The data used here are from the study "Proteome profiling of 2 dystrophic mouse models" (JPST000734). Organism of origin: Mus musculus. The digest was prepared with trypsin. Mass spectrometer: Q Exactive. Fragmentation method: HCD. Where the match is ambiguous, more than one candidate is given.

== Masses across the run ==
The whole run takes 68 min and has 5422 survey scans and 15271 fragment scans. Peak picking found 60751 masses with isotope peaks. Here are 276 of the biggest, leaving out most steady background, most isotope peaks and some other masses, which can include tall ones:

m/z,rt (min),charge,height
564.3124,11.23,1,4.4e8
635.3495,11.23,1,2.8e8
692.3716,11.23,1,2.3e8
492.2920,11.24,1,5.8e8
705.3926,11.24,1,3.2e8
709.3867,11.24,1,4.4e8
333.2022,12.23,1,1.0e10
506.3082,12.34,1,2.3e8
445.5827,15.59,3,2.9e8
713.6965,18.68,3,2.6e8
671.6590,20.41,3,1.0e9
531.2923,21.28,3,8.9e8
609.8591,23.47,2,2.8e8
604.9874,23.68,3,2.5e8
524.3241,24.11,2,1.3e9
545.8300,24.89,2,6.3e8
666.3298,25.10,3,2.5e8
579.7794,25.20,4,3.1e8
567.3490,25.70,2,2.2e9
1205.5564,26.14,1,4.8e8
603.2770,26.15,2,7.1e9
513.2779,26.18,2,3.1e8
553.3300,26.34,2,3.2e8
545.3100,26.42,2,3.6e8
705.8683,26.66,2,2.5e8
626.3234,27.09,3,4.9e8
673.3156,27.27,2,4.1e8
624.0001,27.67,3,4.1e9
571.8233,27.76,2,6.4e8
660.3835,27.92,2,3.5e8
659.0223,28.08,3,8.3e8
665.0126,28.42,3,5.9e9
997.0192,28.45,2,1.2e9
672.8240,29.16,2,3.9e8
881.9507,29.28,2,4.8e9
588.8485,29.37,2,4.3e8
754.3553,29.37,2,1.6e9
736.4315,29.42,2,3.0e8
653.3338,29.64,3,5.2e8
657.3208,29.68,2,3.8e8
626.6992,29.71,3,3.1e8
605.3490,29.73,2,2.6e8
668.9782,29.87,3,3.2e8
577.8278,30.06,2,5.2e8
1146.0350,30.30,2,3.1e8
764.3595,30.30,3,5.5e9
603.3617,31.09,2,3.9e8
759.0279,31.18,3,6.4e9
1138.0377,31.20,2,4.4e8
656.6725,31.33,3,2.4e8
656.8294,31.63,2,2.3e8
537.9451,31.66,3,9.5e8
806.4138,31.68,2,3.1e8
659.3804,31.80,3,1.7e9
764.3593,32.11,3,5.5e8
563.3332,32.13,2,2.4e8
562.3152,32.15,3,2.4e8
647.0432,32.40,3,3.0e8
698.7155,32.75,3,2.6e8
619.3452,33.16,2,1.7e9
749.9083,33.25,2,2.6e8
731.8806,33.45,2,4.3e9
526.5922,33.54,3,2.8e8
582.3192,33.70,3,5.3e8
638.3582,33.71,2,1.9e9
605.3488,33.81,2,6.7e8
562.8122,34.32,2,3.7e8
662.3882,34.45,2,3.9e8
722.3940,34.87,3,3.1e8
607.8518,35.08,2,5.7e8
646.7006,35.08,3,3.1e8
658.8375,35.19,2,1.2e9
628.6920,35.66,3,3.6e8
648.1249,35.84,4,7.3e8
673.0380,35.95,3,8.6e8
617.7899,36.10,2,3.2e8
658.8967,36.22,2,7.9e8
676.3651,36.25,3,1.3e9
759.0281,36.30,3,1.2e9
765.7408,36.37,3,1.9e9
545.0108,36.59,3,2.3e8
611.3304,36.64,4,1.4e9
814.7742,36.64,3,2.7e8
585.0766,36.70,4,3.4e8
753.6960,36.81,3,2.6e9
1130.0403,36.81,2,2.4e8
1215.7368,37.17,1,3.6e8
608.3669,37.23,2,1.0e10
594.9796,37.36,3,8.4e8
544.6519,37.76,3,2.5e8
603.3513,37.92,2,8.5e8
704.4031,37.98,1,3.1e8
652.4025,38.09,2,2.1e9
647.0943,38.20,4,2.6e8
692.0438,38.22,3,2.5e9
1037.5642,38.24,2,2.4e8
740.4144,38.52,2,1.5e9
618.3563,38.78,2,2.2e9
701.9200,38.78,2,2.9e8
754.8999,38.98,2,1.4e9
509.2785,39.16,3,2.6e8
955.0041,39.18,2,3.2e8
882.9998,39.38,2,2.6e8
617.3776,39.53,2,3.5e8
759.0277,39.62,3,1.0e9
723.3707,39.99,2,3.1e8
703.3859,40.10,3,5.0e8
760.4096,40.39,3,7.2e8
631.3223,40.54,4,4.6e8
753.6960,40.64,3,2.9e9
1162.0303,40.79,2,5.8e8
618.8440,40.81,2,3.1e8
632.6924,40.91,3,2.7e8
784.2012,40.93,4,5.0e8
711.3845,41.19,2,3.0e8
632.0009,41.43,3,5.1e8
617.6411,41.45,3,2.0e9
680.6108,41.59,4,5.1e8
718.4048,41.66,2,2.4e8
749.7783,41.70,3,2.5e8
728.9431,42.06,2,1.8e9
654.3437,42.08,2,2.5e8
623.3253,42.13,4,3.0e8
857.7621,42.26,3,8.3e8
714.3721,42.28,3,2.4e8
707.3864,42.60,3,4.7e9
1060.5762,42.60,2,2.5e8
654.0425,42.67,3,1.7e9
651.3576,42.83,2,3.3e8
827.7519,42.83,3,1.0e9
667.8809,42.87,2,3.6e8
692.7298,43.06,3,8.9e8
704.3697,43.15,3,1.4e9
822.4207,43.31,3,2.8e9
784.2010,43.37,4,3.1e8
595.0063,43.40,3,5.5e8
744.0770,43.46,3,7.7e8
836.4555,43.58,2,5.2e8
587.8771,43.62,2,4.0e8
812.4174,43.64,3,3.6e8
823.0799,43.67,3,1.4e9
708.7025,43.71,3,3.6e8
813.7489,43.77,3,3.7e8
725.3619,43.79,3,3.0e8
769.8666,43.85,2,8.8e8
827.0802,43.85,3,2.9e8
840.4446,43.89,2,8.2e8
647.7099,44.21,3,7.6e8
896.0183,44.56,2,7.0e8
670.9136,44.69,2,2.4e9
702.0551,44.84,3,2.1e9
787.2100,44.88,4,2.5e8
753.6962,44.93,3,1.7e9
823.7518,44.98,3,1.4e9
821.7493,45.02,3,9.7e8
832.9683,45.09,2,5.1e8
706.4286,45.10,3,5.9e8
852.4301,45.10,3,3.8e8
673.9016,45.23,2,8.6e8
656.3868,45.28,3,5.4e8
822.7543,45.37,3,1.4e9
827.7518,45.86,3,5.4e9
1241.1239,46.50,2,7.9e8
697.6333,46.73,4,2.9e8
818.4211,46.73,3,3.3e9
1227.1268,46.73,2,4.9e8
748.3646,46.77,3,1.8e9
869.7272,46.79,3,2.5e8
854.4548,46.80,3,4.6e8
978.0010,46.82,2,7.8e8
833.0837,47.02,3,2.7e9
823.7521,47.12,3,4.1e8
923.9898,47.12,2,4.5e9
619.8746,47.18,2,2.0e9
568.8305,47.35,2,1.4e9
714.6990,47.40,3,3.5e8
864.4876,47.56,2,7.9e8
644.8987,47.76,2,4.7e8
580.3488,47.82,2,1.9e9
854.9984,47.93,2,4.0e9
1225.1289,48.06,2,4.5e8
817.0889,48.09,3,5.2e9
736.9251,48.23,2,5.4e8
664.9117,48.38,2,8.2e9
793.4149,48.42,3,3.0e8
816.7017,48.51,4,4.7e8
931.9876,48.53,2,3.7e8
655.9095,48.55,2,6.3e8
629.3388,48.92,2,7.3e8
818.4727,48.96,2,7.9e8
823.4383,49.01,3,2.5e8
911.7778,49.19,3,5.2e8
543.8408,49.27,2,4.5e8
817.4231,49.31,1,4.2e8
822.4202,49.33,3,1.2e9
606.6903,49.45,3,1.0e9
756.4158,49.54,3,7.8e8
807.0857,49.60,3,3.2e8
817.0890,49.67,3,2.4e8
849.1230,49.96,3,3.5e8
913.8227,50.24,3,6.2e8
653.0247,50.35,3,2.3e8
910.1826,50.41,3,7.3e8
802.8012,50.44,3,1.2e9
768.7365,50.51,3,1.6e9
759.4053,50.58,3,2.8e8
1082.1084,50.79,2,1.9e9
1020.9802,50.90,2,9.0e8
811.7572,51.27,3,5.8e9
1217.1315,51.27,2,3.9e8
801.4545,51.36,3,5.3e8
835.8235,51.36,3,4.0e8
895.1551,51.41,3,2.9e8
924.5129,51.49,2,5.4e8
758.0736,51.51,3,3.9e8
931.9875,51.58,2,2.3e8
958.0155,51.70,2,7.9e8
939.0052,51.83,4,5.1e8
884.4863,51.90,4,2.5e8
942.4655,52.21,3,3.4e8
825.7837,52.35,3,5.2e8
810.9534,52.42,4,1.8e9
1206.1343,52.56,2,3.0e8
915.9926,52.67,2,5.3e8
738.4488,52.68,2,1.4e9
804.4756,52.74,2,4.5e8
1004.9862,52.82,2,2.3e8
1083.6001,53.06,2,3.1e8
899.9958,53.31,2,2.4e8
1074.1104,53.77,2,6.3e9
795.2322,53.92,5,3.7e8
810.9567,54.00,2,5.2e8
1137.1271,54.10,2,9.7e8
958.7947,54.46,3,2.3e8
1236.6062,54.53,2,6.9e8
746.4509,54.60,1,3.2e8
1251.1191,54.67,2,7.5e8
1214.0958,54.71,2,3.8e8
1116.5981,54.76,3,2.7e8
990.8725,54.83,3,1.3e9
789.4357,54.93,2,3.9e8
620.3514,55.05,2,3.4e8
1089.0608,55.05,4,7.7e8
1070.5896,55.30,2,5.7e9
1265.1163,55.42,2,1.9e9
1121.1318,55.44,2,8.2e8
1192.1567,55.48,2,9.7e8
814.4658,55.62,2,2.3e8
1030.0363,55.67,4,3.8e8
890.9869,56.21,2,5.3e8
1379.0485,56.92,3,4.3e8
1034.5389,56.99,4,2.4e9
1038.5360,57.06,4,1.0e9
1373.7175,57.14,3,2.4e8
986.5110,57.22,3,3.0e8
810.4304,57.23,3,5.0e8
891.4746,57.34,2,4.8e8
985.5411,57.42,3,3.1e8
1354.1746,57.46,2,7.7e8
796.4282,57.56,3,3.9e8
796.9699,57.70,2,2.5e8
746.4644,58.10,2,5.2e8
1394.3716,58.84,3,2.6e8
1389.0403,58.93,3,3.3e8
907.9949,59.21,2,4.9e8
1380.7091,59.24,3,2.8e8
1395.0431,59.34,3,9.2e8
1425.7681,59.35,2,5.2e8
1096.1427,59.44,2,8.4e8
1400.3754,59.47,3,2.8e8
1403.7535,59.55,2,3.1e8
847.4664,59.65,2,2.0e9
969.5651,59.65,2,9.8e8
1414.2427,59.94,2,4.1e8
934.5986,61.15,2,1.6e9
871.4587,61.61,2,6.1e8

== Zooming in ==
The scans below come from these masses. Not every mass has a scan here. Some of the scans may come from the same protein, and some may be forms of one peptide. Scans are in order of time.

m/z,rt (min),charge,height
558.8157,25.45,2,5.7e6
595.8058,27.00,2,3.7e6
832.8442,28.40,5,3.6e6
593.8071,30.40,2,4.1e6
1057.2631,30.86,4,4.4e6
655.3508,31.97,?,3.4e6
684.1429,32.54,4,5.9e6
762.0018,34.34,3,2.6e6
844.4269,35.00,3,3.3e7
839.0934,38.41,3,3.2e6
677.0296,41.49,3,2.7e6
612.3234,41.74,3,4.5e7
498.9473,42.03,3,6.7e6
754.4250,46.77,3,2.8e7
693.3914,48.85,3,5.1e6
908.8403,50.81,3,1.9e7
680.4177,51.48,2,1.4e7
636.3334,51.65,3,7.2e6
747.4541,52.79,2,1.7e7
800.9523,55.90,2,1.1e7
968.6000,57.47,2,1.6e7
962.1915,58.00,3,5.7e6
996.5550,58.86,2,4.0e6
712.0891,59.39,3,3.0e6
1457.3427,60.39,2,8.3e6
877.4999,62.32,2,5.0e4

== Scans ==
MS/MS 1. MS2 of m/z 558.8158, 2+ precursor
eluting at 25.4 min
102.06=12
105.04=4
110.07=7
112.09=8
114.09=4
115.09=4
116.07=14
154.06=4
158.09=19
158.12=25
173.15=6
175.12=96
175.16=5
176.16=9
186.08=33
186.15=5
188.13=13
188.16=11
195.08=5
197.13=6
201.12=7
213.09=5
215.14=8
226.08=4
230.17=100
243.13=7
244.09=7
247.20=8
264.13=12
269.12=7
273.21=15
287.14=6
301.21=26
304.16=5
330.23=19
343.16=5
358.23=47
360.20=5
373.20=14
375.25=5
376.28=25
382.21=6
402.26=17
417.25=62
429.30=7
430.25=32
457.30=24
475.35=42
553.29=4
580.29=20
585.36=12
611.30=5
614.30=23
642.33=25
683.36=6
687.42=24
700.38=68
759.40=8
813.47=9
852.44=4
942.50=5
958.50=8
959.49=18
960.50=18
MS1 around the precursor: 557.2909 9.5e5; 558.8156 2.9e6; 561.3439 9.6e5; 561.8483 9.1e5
What it could be: {"[TMT6plex]-QVQDLER": "firm"}
Source protein: Regulator of nonsense transcripts 2 (Upf2, A2AT37)
What each peak is: y1 at 175.12, y2 at 304.16, y3 at 417.25, y6 at 759.40, b1 at 358.23, b2 at 457.30, b3 at 585.36, b4 at 700.38, b5 at 813.47, y1-NH3 at 158.09, y2-NH3 at 287.14, b4-NH3 at 683.36, a1 at 330.23, a2 at 429.30, int VQD at 343.16, Imm-E at 102.06, Imm-R-NH3 at 112.09, whole tag at 230.17

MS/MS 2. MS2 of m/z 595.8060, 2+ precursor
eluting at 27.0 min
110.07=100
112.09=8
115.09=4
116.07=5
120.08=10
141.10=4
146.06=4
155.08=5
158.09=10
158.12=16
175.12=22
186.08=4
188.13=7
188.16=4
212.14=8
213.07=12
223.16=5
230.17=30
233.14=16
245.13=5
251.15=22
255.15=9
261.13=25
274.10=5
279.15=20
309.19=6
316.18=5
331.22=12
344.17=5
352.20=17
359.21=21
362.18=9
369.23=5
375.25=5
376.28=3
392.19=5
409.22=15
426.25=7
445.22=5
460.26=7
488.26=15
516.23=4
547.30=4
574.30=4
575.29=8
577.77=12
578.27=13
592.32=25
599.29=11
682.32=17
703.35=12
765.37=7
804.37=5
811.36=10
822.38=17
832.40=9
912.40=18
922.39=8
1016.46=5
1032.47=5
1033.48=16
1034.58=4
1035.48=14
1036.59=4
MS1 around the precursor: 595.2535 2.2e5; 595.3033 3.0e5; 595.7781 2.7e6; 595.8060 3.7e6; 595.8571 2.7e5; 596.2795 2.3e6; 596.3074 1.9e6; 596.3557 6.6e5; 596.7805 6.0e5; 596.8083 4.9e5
What it could be: {"[TMT6plex]-EESW[Trp->Kynurenin]GPPR": "good"}
Source protein: Eukaryotic translation initiation factor 3 subunit A (Eif3a, P23116)
What each peak is: y1 at 175.12, y3 at 369.23, y4 at 426.25, y6 at 703.35, y7 at 832.40, b1 at 359.21, b2 at 488.26, b3 at 575.29, b4 at 765.37, b5 at 822.38, y1-NH3 at 158.09, y2-NH3 at 255.15, y3-NH3 at 352.20, y4-NH3 at 409.22, y5-NH3 at 599.29, b5-H2O at 804.37, a1 at 331.22, a2 at 460.26, a3 at 547.30, Imm-R-NH3 at 112.09, whole tag at 230.17

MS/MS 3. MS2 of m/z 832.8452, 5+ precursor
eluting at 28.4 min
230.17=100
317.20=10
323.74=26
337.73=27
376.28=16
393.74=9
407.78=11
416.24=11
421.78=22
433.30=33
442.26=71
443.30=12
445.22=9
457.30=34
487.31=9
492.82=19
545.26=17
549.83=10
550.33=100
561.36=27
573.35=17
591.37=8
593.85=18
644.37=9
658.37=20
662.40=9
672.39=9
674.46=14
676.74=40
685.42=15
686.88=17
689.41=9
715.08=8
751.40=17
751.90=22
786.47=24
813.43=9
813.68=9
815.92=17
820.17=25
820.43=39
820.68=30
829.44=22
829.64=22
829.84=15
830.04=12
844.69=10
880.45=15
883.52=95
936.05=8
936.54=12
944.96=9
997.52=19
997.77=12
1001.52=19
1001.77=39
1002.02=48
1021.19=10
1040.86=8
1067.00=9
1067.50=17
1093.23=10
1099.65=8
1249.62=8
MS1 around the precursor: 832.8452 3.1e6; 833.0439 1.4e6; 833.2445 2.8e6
What it could be: {"[TMT6plex]-SK[TMT6plex]PAAADSEGEEEEEDTAK[TMT6plex]EK[TMT6plex]EPPQQGK[TMT6plex]": "firm"}
Source protein: ATP-binding cassette sub-family F member 1 (Abcf1, Q6P542)
What each peak is: y1 at 376.28, y2 at 433.30, y3 at 561.36, y4 at 689.41, y5 at 786.47, y5²⁺ at 393.74, y6 at 883.52, y6²⁺ at 442.26, y8²⁺ at 685.42, y12³⁺ at 676.74, y13³⁺ at 715.08, y21³⁺ at 1021.19, b1 at 317.20, b2 at 674.46, b2²⁺ at 337.73, b4²⁺ at 421.78, b5²⁺ at 457.30, b6²⁺ at 492.82, b7 at 1099.65, b7²⁺ at 550.33, b8²⁺ at 593.85, b9²⁺ at 658.37, b10²⁺ at 686.88, b11²⁺ at 751.40, b12²⁺ at 815.92, b13²⁺ at 880.45, b14²⁺ at 944.96, b16²⁺ at 1067.00, b22³⁺ at 1093.23, y4-NH3 at 672.39, precursor-NH3⁵⁺ at 829.44, int K[TMT6plex]E at 487.31, whole tag at 230.17, b11²⁺ 13C at 751.90, precursor-NH3⁵⁺ 13C at 829.64, precursor-NH3⁵⁺ 13C2 at 829.84, precursor-NH3⁵⁺ 13C3 at 830.04, b16²⁺ 13C at 1067.50

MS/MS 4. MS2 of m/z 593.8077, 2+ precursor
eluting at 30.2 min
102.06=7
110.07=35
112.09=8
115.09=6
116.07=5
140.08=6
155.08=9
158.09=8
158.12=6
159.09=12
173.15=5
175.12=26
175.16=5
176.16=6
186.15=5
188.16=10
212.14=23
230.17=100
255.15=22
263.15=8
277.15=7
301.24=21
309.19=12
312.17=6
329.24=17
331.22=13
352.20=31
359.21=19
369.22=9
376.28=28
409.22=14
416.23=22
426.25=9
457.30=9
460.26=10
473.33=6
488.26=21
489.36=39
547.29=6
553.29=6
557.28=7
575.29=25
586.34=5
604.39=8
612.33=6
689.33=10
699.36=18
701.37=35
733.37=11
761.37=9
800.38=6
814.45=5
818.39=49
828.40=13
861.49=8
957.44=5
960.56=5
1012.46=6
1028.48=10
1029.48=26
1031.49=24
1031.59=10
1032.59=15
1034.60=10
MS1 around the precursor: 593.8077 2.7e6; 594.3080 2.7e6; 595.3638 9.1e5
Against scan 2, the neutral mass is about 4.00 Da lighter. Shared peaks include scan 2's b1, b2, b3, y1, y3 and y4. Shifted by that mass: that scan's b4 to 761.37, b5 to 818.39, y6 to 699.36, y7 to 828.40.
What it could be: {"[TMT6plex]-EESWGPPR": "firm"}
Source protein: Eukaryotic translation initiation factor 3 subunit A (Eif3a, P23116)
What each peak is: y1 at 175.12, y3 at 369.22, y4 at 426.25, y5 at 612.33, y6 at 699.36, y7 at 828.40, b1 at 359.21, b2 at 488.26, b3 at 575.29, b4 at 761.37, b5 at 818.39, y1-NH3 at 158.09, y2-NH3 at 255.15, y3-NH3 at 352.20, y4-NH3 at 409.22, b3-H2O at 557.28, b5-H2O at 800.38, a1 at 331.22, a2 at 460.26, a3 at 547.29, a4 at 733.37, Imm-E at 102.06, Imm-R-NH3 at 112.09, Imm-W at 159.09, whole tag at 230.17

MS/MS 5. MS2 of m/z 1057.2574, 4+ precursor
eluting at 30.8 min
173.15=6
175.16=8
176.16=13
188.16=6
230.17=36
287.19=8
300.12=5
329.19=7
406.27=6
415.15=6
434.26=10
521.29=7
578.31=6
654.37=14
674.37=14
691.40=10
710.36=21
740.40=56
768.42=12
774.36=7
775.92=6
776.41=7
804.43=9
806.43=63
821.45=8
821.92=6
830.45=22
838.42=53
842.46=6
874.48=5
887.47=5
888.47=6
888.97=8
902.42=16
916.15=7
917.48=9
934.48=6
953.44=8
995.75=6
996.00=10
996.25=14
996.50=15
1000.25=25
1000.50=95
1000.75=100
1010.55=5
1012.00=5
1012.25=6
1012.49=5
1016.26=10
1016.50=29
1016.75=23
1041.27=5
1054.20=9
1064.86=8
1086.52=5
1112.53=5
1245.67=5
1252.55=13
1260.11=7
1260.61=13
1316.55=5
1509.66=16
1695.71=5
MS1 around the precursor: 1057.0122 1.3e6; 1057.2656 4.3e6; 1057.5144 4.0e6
What it could be: none found

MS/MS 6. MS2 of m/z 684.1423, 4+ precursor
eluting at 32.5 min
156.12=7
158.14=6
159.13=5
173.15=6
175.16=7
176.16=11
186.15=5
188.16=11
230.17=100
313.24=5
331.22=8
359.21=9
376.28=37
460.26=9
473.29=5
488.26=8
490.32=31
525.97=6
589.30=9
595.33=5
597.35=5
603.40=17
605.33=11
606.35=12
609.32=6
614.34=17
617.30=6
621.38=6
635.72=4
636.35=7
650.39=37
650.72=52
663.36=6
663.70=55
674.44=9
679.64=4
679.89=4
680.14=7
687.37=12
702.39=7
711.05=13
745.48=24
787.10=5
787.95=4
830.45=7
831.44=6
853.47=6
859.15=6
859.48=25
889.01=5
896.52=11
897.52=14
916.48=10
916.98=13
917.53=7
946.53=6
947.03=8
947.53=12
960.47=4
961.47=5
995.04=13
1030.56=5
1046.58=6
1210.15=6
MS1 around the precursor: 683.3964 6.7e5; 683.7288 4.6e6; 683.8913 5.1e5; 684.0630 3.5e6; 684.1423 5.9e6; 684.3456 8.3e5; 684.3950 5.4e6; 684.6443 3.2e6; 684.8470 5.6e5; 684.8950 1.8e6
What it could be: {"[TMT6plex]-EEEK[TMT6plex]NEK[TMT6plex]LEGDAALNK[TMT6plex]": "firm"}
Source protein: Protein SGT1 homolog (Sugt1, Q9CX34)
What each peak is: y1 at 376.28, y2 at 490.32, y3 at 603.40, y4 at 674.44, y5 at 745.48, y7 at 917.53, y8 at 1046.58, b1 at 359.21, b2 at 488.26, b3 at 617.30, b6²⁺ at 609.32, b7²⁺ at 787.95, b9³⁺ at 606.35, b11²⁺ at 995.04, b11³⁺ at 663.70, b12²⁺ at 1030.56, b12³⁺ at 687.37, b13³⁺ at 711.05, y2-NH3 at 473.29, a1 at 331.22, a2 at 460.26, a3 at 589.30, precursor-H2O⁴⁺ at 679.64, precursor-NH3⁴⁺ at 679.89, whole tag at 230.17, precursor-NH3⁴⁺ 13C at 680.14

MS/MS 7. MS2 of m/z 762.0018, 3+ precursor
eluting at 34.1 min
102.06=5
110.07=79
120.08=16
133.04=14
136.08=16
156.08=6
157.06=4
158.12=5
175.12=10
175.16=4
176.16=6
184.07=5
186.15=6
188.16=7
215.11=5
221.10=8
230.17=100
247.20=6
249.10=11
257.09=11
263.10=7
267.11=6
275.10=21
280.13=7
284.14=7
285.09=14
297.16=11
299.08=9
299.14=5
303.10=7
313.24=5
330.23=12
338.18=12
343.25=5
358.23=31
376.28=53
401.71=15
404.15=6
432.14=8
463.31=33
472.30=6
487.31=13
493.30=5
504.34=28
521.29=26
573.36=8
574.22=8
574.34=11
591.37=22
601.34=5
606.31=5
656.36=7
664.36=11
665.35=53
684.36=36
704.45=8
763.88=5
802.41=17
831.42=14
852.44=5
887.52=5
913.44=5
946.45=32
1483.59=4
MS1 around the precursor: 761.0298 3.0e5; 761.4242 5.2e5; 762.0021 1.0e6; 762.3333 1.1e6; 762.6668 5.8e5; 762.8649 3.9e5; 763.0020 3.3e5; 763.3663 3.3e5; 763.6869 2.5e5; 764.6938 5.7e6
What it could be: {"[TMT6plex]-QYYFDC[Carbamidomethyl]SC[Carbamidomethyl]EHC[Carbamidomethyl]Q[Deamidated]K[TMT6plex]": "fair"}
Source protein: Histone-lysine N-methyltransferase Smyd1 (Smyd1, P97443), if the peptide is right
What each peak is: y1 at 376.28, y3 at 665.35, y4 at 802.41, y4²⁺ at 401.71, b1 at 358.23, b2 at 521.29, b3 at 684.36, b4 at 831.42, b5 at 946.45, y2-H2O at 487.31, y5-H2O at 913.44, a1 at 330.23, a2 at 493.30, a3 at 656.36, int EH-H2O at 249.10, int FD at 263.10, int EH at 267.11, Imm-E at 102.06, Imm-H at 110.07, Imm-F at 120.08, Imm-C(cam) at 133.04, Imm-Y at 136.08, whole tag at 230.17

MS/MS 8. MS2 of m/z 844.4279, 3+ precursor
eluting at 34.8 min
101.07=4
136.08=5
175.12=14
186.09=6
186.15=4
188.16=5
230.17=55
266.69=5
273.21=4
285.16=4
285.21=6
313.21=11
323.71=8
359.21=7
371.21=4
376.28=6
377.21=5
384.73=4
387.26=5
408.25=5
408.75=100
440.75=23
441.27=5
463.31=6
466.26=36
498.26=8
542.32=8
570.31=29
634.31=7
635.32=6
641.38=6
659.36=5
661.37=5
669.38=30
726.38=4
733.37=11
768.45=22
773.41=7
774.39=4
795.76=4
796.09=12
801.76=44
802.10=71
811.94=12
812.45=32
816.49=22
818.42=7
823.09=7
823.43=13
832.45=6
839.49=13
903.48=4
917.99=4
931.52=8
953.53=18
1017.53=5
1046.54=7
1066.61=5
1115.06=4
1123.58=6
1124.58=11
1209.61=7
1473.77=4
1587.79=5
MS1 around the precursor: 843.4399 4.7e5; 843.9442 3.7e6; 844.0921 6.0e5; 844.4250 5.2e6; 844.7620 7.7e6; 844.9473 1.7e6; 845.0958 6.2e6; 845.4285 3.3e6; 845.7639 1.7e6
What it could be: {"[TMT6plex]-M[Oxidation]QEVVANLQYDDGSGM[Oxidation]K[TMT6plex]R": "good"}
Source protein: DNA damage-binding protein 1 (Ddb1, Q3U1J4)
What each peak is: y1 at 175.12, y2²⁺ at 266.69, y6²⁺ at 440.75, y7²⁺ at 498.26, b1 at 377.21, b3 at 634.31, b4 at 733.37, b5 at 832.45, b6 at 903.48, b7 at 1017.53, y6-CH4SO at 816.49, y6-CH4SO²⁺ at 408.75, y7-CH4SO at 931.52, y7-CH4SO²⁺ at 466.26, y8-CH4SO at 1046.54, y9-CH4SO at 1209.61, b2-CH4SO at 441.27, b3-CH4SO at 570.31, b4-CH4SO at 669.38, b5-CH4SO at 768.45, b6-CH4SO at 839.49, b7-CH4SO at 953.53, b8-CH4SO at 1066.61, b12-CH4SO at 1587.79, precursor-CH4SO³⁺ at 823.09, Imm-Q at 101.07, Imm-Y at 136.08, whole tag at 230.17, precursor-CH4SO³⁺ 13C at 823.43

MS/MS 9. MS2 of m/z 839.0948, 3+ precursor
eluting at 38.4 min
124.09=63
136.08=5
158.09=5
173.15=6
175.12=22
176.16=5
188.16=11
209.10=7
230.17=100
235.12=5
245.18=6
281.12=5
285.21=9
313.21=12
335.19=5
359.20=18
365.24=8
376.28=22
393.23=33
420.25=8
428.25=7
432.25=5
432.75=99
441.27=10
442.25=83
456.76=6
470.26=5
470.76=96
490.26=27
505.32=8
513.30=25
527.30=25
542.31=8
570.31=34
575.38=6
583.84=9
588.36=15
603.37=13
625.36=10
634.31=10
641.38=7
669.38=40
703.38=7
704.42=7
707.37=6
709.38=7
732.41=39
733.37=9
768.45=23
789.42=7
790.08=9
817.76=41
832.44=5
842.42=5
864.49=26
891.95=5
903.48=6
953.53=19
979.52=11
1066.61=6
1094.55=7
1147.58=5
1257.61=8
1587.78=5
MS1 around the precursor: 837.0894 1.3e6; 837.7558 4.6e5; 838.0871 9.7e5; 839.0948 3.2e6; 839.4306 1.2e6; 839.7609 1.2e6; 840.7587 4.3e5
Against scan 8, the neutral mass is about 16.00 Da lighter. Recurring here: scan 8's b3, b4, b5, b6 and y1. Shifted by that mass, divided by the ion's charge: that scan's y6²⁺ to 432.75, y7²⁺ to 490.26.
What it could be: {"[TMT6plex]-M[Oxidation]QEVVANLQYDDGSGMK[TMT6plex]R": "firm"}
Source protein: DNA damage-binding protein 1 (Ddb1, Q3U1J4)
What each peak is: y1 at 175.12, y6 at 864.49, y6²⁺ at 432.75, y7 at 979.52, y7²⁺ at 490.26, y8 at 1094.55, y9 at 1257.61, y13²⁺ at 842.42, y14²⁺ at 891.95, b3 at 634.31, b4 at 733.37, b5 at 832.44, b6 at 903.48, y1-NH3 at 158.09, b2-CH4SO at 441.27, b3-CH4SO at 570.31, b4-CH4SO at 669.38, b5-CH4SO at 768.45, b7-CH4SO at 953.53, b8-CH4SO at 1066.61, b12-CH4SO at 1587.78, precursor-CH4SO³⁺ at 817.76, Imm-Y at 136.08, whole tag at 230.17

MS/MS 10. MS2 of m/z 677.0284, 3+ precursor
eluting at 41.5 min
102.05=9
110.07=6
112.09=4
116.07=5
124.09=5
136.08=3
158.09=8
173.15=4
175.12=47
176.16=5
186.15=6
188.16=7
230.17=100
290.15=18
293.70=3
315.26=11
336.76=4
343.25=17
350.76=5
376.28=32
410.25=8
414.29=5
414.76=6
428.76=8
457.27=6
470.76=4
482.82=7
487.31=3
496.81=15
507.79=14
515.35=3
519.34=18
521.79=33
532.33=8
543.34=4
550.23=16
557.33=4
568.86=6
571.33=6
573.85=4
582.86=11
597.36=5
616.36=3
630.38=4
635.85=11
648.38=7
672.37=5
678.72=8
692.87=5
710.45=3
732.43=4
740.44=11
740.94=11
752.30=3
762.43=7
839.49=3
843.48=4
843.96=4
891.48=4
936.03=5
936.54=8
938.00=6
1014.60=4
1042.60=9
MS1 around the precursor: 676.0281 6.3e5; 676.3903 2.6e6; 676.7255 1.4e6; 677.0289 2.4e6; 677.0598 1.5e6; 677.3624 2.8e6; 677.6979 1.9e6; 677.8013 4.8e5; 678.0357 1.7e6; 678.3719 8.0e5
What it could be: {"[TMT6plex]-LK[TMT6plex]YEATISDMEDR": "firm"}
Source protein: Myosin-14 (Myh14, Q6URW6)
What each peak is: y1 at 175.12, y2 at 290.15, y4 at 550.23, b1 at 343.25, b2²⁺ at 350.76, b4²⁺ at 496.81, b5²⁺ at 532.33, b6²⁺ at 582.86, y1-NH3 at 158.09, b6-H2O²⁺ at 573.85, a1 at 315.26, Imm-E at 102.05, Imm-R-NH3 at 112.09, Imm-Y at 136.08, whole tag at 230.17

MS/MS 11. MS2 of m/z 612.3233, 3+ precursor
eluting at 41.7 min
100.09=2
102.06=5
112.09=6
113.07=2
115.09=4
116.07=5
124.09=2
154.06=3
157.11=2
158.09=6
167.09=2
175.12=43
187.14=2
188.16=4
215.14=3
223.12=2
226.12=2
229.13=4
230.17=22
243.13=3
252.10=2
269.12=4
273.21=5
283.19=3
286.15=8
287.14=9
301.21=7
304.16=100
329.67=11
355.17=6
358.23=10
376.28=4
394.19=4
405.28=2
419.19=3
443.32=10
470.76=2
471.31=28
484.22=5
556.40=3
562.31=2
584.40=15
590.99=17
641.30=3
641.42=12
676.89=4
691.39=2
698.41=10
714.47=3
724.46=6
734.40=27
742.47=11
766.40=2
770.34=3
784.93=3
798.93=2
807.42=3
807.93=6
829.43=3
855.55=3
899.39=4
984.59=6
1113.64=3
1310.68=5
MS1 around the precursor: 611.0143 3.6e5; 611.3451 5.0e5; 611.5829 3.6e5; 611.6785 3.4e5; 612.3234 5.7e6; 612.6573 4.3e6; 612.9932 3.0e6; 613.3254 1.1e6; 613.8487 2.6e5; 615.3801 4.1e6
What it could be: {"[TMT6plex]-AGLLGTLEEM[Oxidation]RDER": "firm"}
Source protein: Myosin-3 (Myh3, P13541)
What each peak is: y1 at 175.12, y2 at 304.16, y3 at 419.19, b1 at 301.21, b2 at 358.23, b3 at 471.31, b4 at 584.40, b5 at 641.42, b6 at 742.47, b7 at 855.55, b8 at 984.59, b9 at 1113.64, b12²⁺ at 766.40, y1-H2O at 157.11, y1-NH3 at 158.09, y2-H2O at 286.15, y2-NH3 at 287.14, b6-H2O at 724.46, a1 at 273.21, a3 at 443.32, a4 at 556.40, a6 at 714.47, precursor-CH4SO³⁺ at 590.99, int TL-CO at 187.14, int TL at 215.14, int LE at 243.13, Imm-E at 102.06, Imm-R-NH3 at 112.09, whole tag at 230.17

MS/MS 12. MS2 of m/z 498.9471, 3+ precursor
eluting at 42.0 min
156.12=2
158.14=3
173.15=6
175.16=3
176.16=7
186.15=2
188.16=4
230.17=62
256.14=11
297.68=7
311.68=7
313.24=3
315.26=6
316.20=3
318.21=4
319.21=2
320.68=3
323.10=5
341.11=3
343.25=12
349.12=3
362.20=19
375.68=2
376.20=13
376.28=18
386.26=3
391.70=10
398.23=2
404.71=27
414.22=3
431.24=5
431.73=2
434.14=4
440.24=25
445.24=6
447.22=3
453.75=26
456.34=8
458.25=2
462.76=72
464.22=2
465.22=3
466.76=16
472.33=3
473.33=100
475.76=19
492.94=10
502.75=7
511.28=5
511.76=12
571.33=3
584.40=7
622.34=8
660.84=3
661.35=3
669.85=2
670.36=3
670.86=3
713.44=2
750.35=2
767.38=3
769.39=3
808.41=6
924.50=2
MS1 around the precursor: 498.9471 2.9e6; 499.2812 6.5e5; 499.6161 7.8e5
What it could be: not identified

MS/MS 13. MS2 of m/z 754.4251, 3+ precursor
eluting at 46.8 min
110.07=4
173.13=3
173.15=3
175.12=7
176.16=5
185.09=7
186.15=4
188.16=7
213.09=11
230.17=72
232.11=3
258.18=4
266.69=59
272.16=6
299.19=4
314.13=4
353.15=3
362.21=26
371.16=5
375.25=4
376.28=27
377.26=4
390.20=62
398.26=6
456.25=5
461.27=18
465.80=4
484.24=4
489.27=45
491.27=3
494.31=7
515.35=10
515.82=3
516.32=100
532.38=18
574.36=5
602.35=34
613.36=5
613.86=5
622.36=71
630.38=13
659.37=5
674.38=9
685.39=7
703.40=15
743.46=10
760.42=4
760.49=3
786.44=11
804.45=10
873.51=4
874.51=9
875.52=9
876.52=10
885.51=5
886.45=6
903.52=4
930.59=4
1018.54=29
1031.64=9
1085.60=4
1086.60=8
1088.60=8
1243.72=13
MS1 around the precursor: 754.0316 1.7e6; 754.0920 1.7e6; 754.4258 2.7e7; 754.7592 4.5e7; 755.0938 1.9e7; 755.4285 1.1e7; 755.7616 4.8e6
What it could be: {"[TMT6plex]-C[Carbamidomethyl]VLTTVDPDTGIIDRK[TMT6plex]": "firm"}
Source protein: Mitochondrial amidoxime reducing component 2 (Mtarc2, Q922Q1)
What each peak is: y1 at 376.28, y2 at 532.38, y2²⁺ at 266.69, y4 at 760.49, y6 at 930.59, y6²⁺ at 465.80, y7 at 1031.64, y7²⁺ at 516.32, y9 at 1243.72, y9²⁺ at 622.36, b1 at 390.20, b2 at 489.27, b3 at 602.35, b4 at 703.40, b5 at 804.45, b6 at 903.52, b7 at 1018.54, y2-NH3 at 515.35, y2-NH3²⁺ at 258.18, y3-NH3 at 630.38, y4-NH3 at 743.46, y9-H2O²⁺ at 613.36, y9-NH3²⁺ at 613.86, b4-H2O at 685.39, b5-H2O at 786.44, b6-H2O at 885.51, a1 at 362.21, a2 at 461.27, a3 at 574.36, a6 at 875.52, int DP-CO at 185.09, int DP at 213.09, int TGI at 272.16, int PDT at 314.13, int PDTG at 371.16, int PDTGI at 484.24, whole tag at 230.17

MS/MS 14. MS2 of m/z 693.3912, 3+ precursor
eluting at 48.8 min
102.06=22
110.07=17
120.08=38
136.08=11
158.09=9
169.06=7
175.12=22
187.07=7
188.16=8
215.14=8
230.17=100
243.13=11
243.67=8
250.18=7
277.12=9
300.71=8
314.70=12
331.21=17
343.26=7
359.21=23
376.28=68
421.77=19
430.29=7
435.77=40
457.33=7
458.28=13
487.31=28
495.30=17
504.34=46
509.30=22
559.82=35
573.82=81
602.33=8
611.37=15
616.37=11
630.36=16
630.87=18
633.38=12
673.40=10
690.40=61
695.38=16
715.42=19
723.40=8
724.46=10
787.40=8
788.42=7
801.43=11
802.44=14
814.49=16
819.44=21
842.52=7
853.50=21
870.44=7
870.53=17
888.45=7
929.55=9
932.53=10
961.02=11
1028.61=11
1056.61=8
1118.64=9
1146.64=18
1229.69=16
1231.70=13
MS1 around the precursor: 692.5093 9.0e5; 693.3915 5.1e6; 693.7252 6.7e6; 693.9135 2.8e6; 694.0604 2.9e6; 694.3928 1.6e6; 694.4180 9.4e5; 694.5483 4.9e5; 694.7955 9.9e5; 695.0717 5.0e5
What it could be: {"[TMT6plex]-IRELEFELEGEQK[TMT6plex]": "firm"}
Source protein: Myosin-3 (Myh3, P13541)
What each peak is: y1 at 376.28, y2 at 504.34, y3 at 633.38, y4 at 690.40, y5 at 819.44, y6 at 932.53, b1 at 343.26, b2²⁺ at 250.18, b3²⁺ at 314.70, b5 at 870.53, b5²⁺ at 435.77, b6²⁺ at 509.30, b7 at 1146.64, b7²⁺ at 573.82, b8²⁺ at 630.36, b10²⁺ at 723.40, y2-NH3 at 487.31, y5-H2O at 801.43, b3-NH3 at 611.37, b4-NH3 at 724.46, b5-NH3 at 853.50, a7 at 1118.64, int EG-H2O at 169.06, int EG at 187.07, int EL-CO at 215.14, int EL at 243.13, int EF at 277.12, Imm-E at 102.06, Imm-F at 120.08, whole tag at 230.17, b8²⁺ 13C at 630.87
Another precursor seems to contribute: [TMT6plex]-EVSGIVLEVGR, charge 2, m/z 693.91; its peaks: y1 at 175.12, y3 at 331.21, b2 at 458.28, b4 at 602.33, b5 at 715.42, b6 at 814.49, y9 at 929.55, y10 at 1028.61, b8 at 1056.61

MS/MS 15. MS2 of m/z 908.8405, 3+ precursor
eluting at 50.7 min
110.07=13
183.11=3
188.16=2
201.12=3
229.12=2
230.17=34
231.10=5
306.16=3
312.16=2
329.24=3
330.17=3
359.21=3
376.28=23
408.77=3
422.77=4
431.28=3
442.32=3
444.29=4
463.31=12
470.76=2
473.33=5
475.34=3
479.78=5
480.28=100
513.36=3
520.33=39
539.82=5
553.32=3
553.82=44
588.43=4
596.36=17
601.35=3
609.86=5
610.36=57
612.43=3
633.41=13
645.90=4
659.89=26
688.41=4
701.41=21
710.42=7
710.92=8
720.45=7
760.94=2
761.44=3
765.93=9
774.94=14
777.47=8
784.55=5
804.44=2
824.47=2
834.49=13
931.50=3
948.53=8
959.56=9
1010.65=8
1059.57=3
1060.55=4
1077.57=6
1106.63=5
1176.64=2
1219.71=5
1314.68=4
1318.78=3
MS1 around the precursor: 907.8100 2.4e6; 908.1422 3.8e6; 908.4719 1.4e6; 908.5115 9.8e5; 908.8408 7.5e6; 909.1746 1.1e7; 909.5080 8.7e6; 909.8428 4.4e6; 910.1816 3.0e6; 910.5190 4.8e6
What it could be: {"[TMT6plex]-EK[TMT6plex]GADFLVTEVENGGSLGSK[TMT6plex]": "firm"}
Source protein: Pyruvate kinase PKM (Pkm, P52480)
What each peak is: y1 at 376.28, y2 at 463.31, y3 at 520.33, y4 at 633.41, y5 at 720.45, y6 at 777.47, y7 at 834.49, y8 at 948.53, y9 at 1077.57, y10 at 1176.64, b1 at 359.21, b4²⁺ at 422.77, b5 at 959.56, b5²⁺ at 480.28, b6 at 1106.63, b6²⁺ at 553.82, b7 at 1219.71, b7²⁺ at 610.36, b8 at 1318.78, b8²⁺ at 659.89, b9²⁺ at 710.42, b10²⁺ at 774.94, b11²⁺ at 824.47, y8-NH3 at 931.50, y9-H2O at 1059.57, y9-NH3 at 1060.55, b7-H2O²⁺ at 601.35, b9-H2O²⁺ at 701.41, b10-H2O²⁺ at 765.93, int VT-H2O at 183.11, int VT at 201.12, int EV at 229.12, int TE at 231.10, int VTE-H2O at 312.16, int VTE at 330.17, whole tag at 230.17, b9²⁺ 13C at 710.92

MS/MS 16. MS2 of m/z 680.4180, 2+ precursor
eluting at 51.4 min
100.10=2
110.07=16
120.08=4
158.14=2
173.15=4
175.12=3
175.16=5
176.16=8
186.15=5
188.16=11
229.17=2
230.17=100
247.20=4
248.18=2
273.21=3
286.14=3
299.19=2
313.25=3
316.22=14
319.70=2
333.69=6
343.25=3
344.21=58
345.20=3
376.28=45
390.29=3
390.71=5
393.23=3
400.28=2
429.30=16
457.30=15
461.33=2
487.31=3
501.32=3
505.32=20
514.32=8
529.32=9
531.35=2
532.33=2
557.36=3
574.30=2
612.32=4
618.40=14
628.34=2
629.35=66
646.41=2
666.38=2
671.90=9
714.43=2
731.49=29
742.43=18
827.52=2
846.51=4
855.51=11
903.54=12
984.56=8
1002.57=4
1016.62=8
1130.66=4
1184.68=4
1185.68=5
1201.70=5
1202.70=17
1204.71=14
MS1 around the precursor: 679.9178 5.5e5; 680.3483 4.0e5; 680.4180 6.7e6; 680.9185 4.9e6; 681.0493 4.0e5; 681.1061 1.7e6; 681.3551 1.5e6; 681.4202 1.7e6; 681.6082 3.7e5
What it could be: {"[TMT6plex]-NLGDLLEK[TMT6plex]": "firm"}
Source protein: Protein O-glucosyltransferase 3 (Poglut3, G5E897)
What each peak is: y1 at 376.28, y2 at 505.32, y3 at 618.40, y4 at 731.49, y5 at 846.51, y6 at 903.54, y7 at 1016.62, b1 at 344.21, b2 at 457.30, b3 at 514.32, b4 at 629.35, b5 at 742.43, b6 at 855.51, b7 at 984.56, y2-H2O at 487.31, b4-NH3 at 612.32, a1 at 316.22, a2 at 429.30, a5 at 714.43, a6 at 827.52, precursor-NH3²⁺ at 671.90, int LGD at 286.14, whole tag at 230.17

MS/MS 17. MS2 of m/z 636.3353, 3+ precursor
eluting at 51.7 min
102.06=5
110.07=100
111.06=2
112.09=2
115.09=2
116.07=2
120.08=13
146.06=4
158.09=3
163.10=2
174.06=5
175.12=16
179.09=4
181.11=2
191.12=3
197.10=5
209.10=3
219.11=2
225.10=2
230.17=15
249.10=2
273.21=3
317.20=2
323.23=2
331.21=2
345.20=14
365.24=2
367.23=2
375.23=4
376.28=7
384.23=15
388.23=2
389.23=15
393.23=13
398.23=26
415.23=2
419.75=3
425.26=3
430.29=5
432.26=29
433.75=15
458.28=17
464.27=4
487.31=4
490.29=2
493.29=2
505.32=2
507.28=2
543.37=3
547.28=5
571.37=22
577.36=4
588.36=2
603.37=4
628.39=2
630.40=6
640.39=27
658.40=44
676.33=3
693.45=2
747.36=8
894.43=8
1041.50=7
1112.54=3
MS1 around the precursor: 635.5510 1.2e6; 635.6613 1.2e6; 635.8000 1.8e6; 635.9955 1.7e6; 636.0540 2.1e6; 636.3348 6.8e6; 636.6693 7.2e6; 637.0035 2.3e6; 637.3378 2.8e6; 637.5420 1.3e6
What it could be: {"[TMT6plex]-DLLSHAFFAEDTGVR": "firm"}
Source protein: Serine/threonine-protein kinase WNK2 (Wnk2, Q3UH66)
What each peak is: y1 at 175.12, y3 at 331.21, y4 at 432.26, y5 at 547.28, y6 at 676.33, y7 at 747.36, y8 at 894.43, y9 at 1041.50, y10 at 1112.54, b1 at 345.20, b2 at 458.28, b3 at 571.37, b4 at 658.40, b5²⁺ at 398.23, b6²⁺ at 433.75, b7²⁺ at 507.28, y1-NH3 at 158.09, y4-NH3 at 415.23, b4-H2O at 640.39, b5-H2O²⁺ at 389.23, a1 at 317.20, a2 at 430.29, a3 at 543.37, a4 at 630.40, int HA-CO at 181.11, int AF-CO at 191.12, int SH-CO at 197.10, int HA at 209.10, int AF at 219.11, int SH at 225.10, Imm-E at 102.06, Imm-H at 110.07, Imm-R-NH3 at 112.09, Imm-F at 120.08, whole tag at 230.17

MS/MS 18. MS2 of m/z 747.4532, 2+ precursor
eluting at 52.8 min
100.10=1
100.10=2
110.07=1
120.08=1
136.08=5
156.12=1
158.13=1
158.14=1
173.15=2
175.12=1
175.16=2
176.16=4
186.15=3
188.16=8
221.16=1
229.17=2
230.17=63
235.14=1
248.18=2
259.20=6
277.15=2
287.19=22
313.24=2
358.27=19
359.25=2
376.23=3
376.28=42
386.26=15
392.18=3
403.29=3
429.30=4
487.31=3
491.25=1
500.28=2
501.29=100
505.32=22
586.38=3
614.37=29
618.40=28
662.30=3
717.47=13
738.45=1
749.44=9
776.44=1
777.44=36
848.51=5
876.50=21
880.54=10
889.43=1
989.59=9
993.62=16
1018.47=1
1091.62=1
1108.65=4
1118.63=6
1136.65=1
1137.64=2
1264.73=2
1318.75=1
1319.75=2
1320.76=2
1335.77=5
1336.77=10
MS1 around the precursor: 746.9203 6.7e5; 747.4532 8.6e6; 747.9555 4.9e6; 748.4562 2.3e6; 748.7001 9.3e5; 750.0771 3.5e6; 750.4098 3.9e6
What it could be: {"[TMT6plex]-GVDLYVLEK[TMT6plex]": "firm"}
Source protein: EKC/KEOPS complex subunit Tp53rkb (Tp53rkb, Q99PW4)
What each peak is: y1 at 376.28, y2 at 505.32, y3 at 618.40, y4 at 717.47, y5 at 880.54, y6 at 993.62, y7 at 1108.65, b1 at 287.19, b2 at 386.26, b3 at 501.29, b4 at 614.37, b5 at 777.44, b6 at 876.50, b7 at 989.59, b8 at 1118.63, y1-NH3 at 359.25, y2-H2O at 487.31, y7-NH3 at 1091.62, a1 at 259.20, a2 at 358.27, a4 at 586.38, a5 at 749.44, a6 at 848.51, precursor-H2O²⁺ at 738.45, int LY at 277.15, int LYV at 376.23, int DLY at 392.18, int VDLY at 491.25, Imm-Y at 136.08, whole tag at 230.17

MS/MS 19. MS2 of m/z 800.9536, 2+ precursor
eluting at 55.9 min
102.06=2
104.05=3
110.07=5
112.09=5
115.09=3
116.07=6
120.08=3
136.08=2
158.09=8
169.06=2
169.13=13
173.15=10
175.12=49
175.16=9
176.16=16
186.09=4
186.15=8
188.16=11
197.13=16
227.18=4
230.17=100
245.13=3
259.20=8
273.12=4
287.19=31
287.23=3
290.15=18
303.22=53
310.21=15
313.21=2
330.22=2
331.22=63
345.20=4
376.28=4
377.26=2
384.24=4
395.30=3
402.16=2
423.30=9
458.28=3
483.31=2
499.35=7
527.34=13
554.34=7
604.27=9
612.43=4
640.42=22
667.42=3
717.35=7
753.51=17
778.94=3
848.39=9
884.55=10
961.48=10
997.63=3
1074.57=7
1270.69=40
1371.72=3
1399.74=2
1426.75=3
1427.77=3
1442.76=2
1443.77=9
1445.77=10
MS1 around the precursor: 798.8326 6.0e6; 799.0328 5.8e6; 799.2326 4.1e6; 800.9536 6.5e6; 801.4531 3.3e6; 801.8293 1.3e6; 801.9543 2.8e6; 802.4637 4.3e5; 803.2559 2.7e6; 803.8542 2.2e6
What it could be: {"[TMT6plex]-TPVLLMLGQEDR": "firm"}
Source protein: Acylamino-acid-releasing enzyme (Apeh, Q8R146)
What each peak is: y1 at 175.12, y2 at 290.15, y5 at 604.27, y6 at 717.35, y7 at 848.39, y8 at 961.48, y9 at 1074.57, y11 at 1270.69, b1 at 331.22, b3 at 527.34, b4 at 640.42, b5 at 753.51, b6 at 884.55, b7 at 997.63, y1-NH3 at 158.09, y2-NH3 at 273.12, y3-NH3 at 402.16, a1 at 303.22, a3 at 499.35, a4 at 612.43, int PV-CO at 169.13, int GQ at 186.09, int PV at 197.13, int LL at 227.18, int LM at 245.13, int PVL at 310.21, int PVLL at 423.30, int PVLLM at 554.34, int PVLLML at 667.42, Imm-E at 102.06, Imm-M at 104.05, Imm-R-NH3 at 112.09, whole tag at 230.17

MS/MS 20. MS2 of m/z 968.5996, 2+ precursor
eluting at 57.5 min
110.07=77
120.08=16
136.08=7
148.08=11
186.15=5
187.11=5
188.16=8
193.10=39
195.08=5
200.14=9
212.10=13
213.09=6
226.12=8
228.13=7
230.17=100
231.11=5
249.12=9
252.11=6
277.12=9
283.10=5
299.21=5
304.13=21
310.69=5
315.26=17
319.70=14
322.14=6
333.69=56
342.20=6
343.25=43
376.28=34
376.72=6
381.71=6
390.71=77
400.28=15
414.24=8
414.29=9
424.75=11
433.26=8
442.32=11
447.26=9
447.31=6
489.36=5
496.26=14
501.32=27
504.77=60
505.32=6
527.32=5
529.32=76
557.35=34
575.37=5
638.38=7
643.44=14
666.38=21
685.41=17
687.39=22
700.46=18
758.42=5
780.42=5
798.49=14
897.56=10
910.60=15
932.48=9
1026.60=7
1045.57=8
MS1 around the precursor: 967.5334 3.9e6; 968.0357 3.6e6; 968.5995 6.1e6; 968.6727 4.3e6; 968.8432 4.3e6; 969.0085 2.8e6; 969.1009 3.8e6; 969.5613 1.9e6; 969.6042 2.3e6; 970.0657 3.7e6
What it could be: {"[TMT6plex]-LVDQLVEPLGPGIK[TMT6plex]": "firm"}
Source protein: Trifunctional enzyme subunit alpha, mitochondrial (Hadha, Q8BMS1)
What each peak is: y1 at 376.28, y2 at 489.36, y4 at 643.44, y5 at 700.46, y7 at 910.60, b1 at 343.25, b2 at 442.32, b3 at 557.35, b4 at 685.41, b5 at 798.49, b6 at 897.56, b7 at 1026.60, a1 at 315.26, int GPG at 212.10, int LVE at 342.20, whole tag at 230.17

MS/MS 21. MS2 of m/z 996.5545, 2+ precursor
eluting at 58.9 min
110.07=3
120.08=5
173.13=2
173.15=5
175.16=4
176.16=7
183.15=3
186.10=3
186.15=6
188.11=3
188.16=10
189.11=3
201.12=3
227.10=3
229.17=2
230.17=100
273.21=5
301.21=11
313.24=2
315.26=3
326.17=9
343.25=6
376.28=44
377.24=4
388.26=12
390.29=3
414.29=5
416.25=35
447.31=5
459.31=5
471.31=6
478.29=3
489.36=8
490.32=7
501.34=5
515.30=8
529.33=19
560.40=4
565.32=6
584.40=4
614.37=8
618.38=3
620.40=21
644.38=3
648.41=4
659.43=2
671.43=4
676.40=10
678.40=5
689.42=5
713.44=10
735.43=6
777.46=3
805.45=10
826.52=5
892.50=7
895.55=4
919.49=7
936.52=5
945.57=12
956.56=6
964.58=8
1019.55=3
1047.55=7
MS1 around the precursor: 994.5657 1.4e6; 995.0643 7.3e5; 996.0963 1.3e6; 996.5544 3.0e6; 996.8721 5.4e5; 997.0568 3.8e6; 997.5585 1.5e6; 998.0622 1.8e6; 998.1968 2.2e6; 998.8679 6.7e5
What it could be: {"[TMT6plex]-WLFENQPIDMIK[TMT6plex]": "firm"}
Source protein: Xin actin-binding repeat-containing protein 2 (Xirp2, Q4U4S6)
What each peak is: y1 at 376.28, y2 at 489.36, y3 at 620.40, y4 at 735.43, y6 at 945.57, b1 at 416.25, b2 at 529.33, b3 at 676.40, b4 at 805.45, b5 at 919.49, b6 at 1047.55, a1 at 388.26, a2 at 501.34, a3 at 648.41, a6 at 1019.55, int PID at 326.17, Imm-F at 120.08, whole tag at 230.17
Another precursor seems to contribute: [TMT6plex]-FTSIVDTPEVILAK[TMT6plex], charge 2, m/z 996.10; its peaks: y2 at 447.31, b2 at 478.29, y3 at 560.40, b3 at 565.32, b4 at 678.40, b6 at 892.50

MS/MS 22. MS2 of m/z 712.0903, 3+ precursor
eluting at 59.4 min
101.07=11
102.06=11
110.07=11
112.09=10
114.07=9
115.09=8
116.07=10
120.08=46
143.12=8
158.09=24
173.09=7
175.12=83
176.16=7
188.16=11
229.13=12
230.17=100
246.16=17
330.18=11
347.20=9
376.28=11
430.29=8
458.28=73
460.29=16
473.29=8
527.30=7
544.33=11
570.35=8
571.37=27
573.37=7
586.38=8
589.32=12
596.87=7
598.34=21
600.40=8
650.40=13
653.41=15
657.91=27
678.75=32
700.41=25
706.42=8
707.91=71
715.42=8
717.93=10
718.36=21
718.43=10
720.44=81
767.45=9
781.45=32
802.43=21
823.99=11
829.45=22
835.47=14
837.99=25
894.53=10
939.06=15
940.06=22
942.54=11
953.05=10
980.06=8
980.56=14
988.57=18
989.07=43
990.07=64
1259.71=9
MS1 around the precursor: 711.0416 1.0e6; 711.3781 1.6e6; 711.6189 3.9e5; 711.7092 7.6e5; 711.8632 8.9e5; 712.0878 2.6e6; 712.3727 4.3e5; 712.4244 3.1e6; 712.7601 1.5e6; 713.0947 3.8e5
What it could be: {"[TMT6plex]-K[Succinyl]IEEIK[TMT6plex]DFLLTAR": "good"}
Source protein: Large ribosomal subunit protein eL38 (Rpl38, Q9JJI8)
What each peak is: y1 at 175.12, y2 at 246.16, y3 at 347.20, y4 at 460.29, y5 at 573.37, y6 at 720.44, y7 at 835.47, y8²⁺ at 596.87, y9²⁺ at 653.41, y10²⁺ at 717.93, b1 at 458.28, b2 at 571.37, b3 at 700.41, b4 at 829.45, b5 at 942.54, b6²⁺ at 650.40, b7²⁺ at 707.91, b8²⁺ at 781.45, b9²⁺ at 837.99, b10²⁺ at 894.53, y1-NH3 at 158.09, y2-NH3 at 229.13, y3-NH3 at 330.18, a1 at 430.29, precursor-NH3³⁺ at 706.42, int TA at 173.09, int K[TMT6plex]D at 473.29, int IK[TMT6plex]D at 586.38, int EIK[TMT6plex] at 600.40, int EIK[TMT6plex]D at 715.42, Imm-E at 102.06, Imm-R-NH3 at 112.09, Imm-F at 120.08, whole tag at 230.17, y10²⁺ 13C at 718.43

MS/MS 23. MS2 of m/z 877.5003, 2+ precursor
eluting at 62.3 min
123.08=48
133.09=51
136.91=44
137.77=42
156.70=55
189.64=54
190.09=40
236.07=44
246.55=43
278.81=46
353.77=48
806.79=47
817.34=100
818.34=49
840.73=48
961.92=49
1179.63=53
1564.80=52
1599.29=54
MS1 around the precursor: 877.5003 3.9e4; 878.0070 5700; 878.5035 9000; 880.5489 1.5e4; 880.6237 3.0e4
What it could be: no confident match

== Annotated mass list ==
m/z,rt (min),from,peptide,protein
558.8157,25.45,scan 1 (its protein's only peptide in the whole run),[TMT6plex]-QVQDLER,Upf2 (rests on one peptide)
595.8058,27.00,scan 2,[TMT6plex]-EESW[Trp->Kynurenin]GPPR,Eif3a
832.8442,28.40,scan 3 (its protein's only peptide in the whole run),[TMT6plex]-SK[TMT6plex]PAAADSEGEEEEEDTAK[TMT6plex]EK[TMT6plex]EPPQQGK[TMT6plex],Abcf1 (rests on one peptide)
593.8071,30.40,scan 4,[TMT6plex]-EESWGPPR,Eif3a
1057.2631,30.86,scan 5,unknown,-
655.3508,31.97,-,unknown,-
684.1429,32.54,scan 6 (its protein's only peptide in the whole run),[TMT6plex]-EEEK[TMT6plex]NEK[TMT6plex]LEGDAALNK[TMT6plex],Sugt1 (rests on one peptide)
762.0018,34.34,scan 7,[TMT6plex]-QYYFDC[Carbamidomethyl]SC[Carbamidomethyl]EHC[Carbamidomethyl]Q[Deamidated]K[TMT6plex] (uncertain),"Smyd1, if the peptide is right"
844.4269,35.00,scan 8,[TMT6plex]-M[Oxidation]QEVVANLQYDDGSGM[Oxidation]K[TMT6plex]R,Ddb1
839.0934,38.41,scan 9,[TMT6plex]-M[Oxidation]QEVVANLQYDDGSGMK[TMT6plex]R,Ddb1
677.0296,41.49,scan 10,[TMT6plex]-LK[TMT6plex]YEATISDMEDR,Myh14
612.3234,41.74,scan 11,[TMT6plex]-AGLLGTLEEM[Oxidation]RDER,Myh3
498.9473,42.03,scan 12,unknown,-
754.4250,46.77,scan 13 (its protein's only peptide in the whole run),[TMT6plex]-C[Carbamidomethyl]VLTTVDPDTGIIDRK[TMT6plex],Mtarc2 (rests on one peptide)
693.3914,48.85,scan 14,[TMT6plex]-IRELEFELEGEQK[TMT6plex],Myh3
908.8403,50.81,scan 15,[TMT6plex]-EK[TMT6plex]GADFLVTEVENGGSLGSK[TMT6plex],Pkm
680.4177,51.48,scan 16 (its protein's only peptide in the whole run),[TMT6plex]-NLGDLLEK[TMT6plex],Poglut3 (rests on one peptide)
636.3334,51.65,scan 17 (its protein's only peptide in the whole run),[TMT6plex]-DLLSHAFFAEDTGVR,Wnk2 (rests on one peptide)
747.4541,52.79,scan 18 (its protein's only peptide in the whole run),[TMT6plex]-GVDLYVLEK[TMT6plex],Tp53rkb (rests on one peptide)
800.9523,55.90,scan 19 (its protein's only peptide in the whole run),[TMT6plex]-TPVLLMLGQEDR,Apeh (rests on one peptide)
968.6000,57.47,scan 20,[TMT6plex]-LVDQLVEPLGPGIK[TMT6plex],Hadha
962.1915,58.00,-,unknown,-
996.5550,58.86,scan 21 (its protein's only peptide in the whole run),[TMT6plex]-WLFENQPIDMIK[TMT6plex],Xirp2 (rests on one peptide)
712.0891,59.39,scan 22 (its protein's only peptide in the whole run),[TMT6plex]-K[Succinyl]IEEIK[TMT6plex]DFLLTAR,Rpl38 (rests on one peptide)
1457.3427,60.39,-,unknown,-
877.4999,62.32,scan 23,unknown,-

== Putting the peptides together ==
- Scans 11 and 14: 2 peptides of Myosin-3 (Myh3, P13541). These scans cover residues 768-781 and 1820-1832 of its 1940 residues.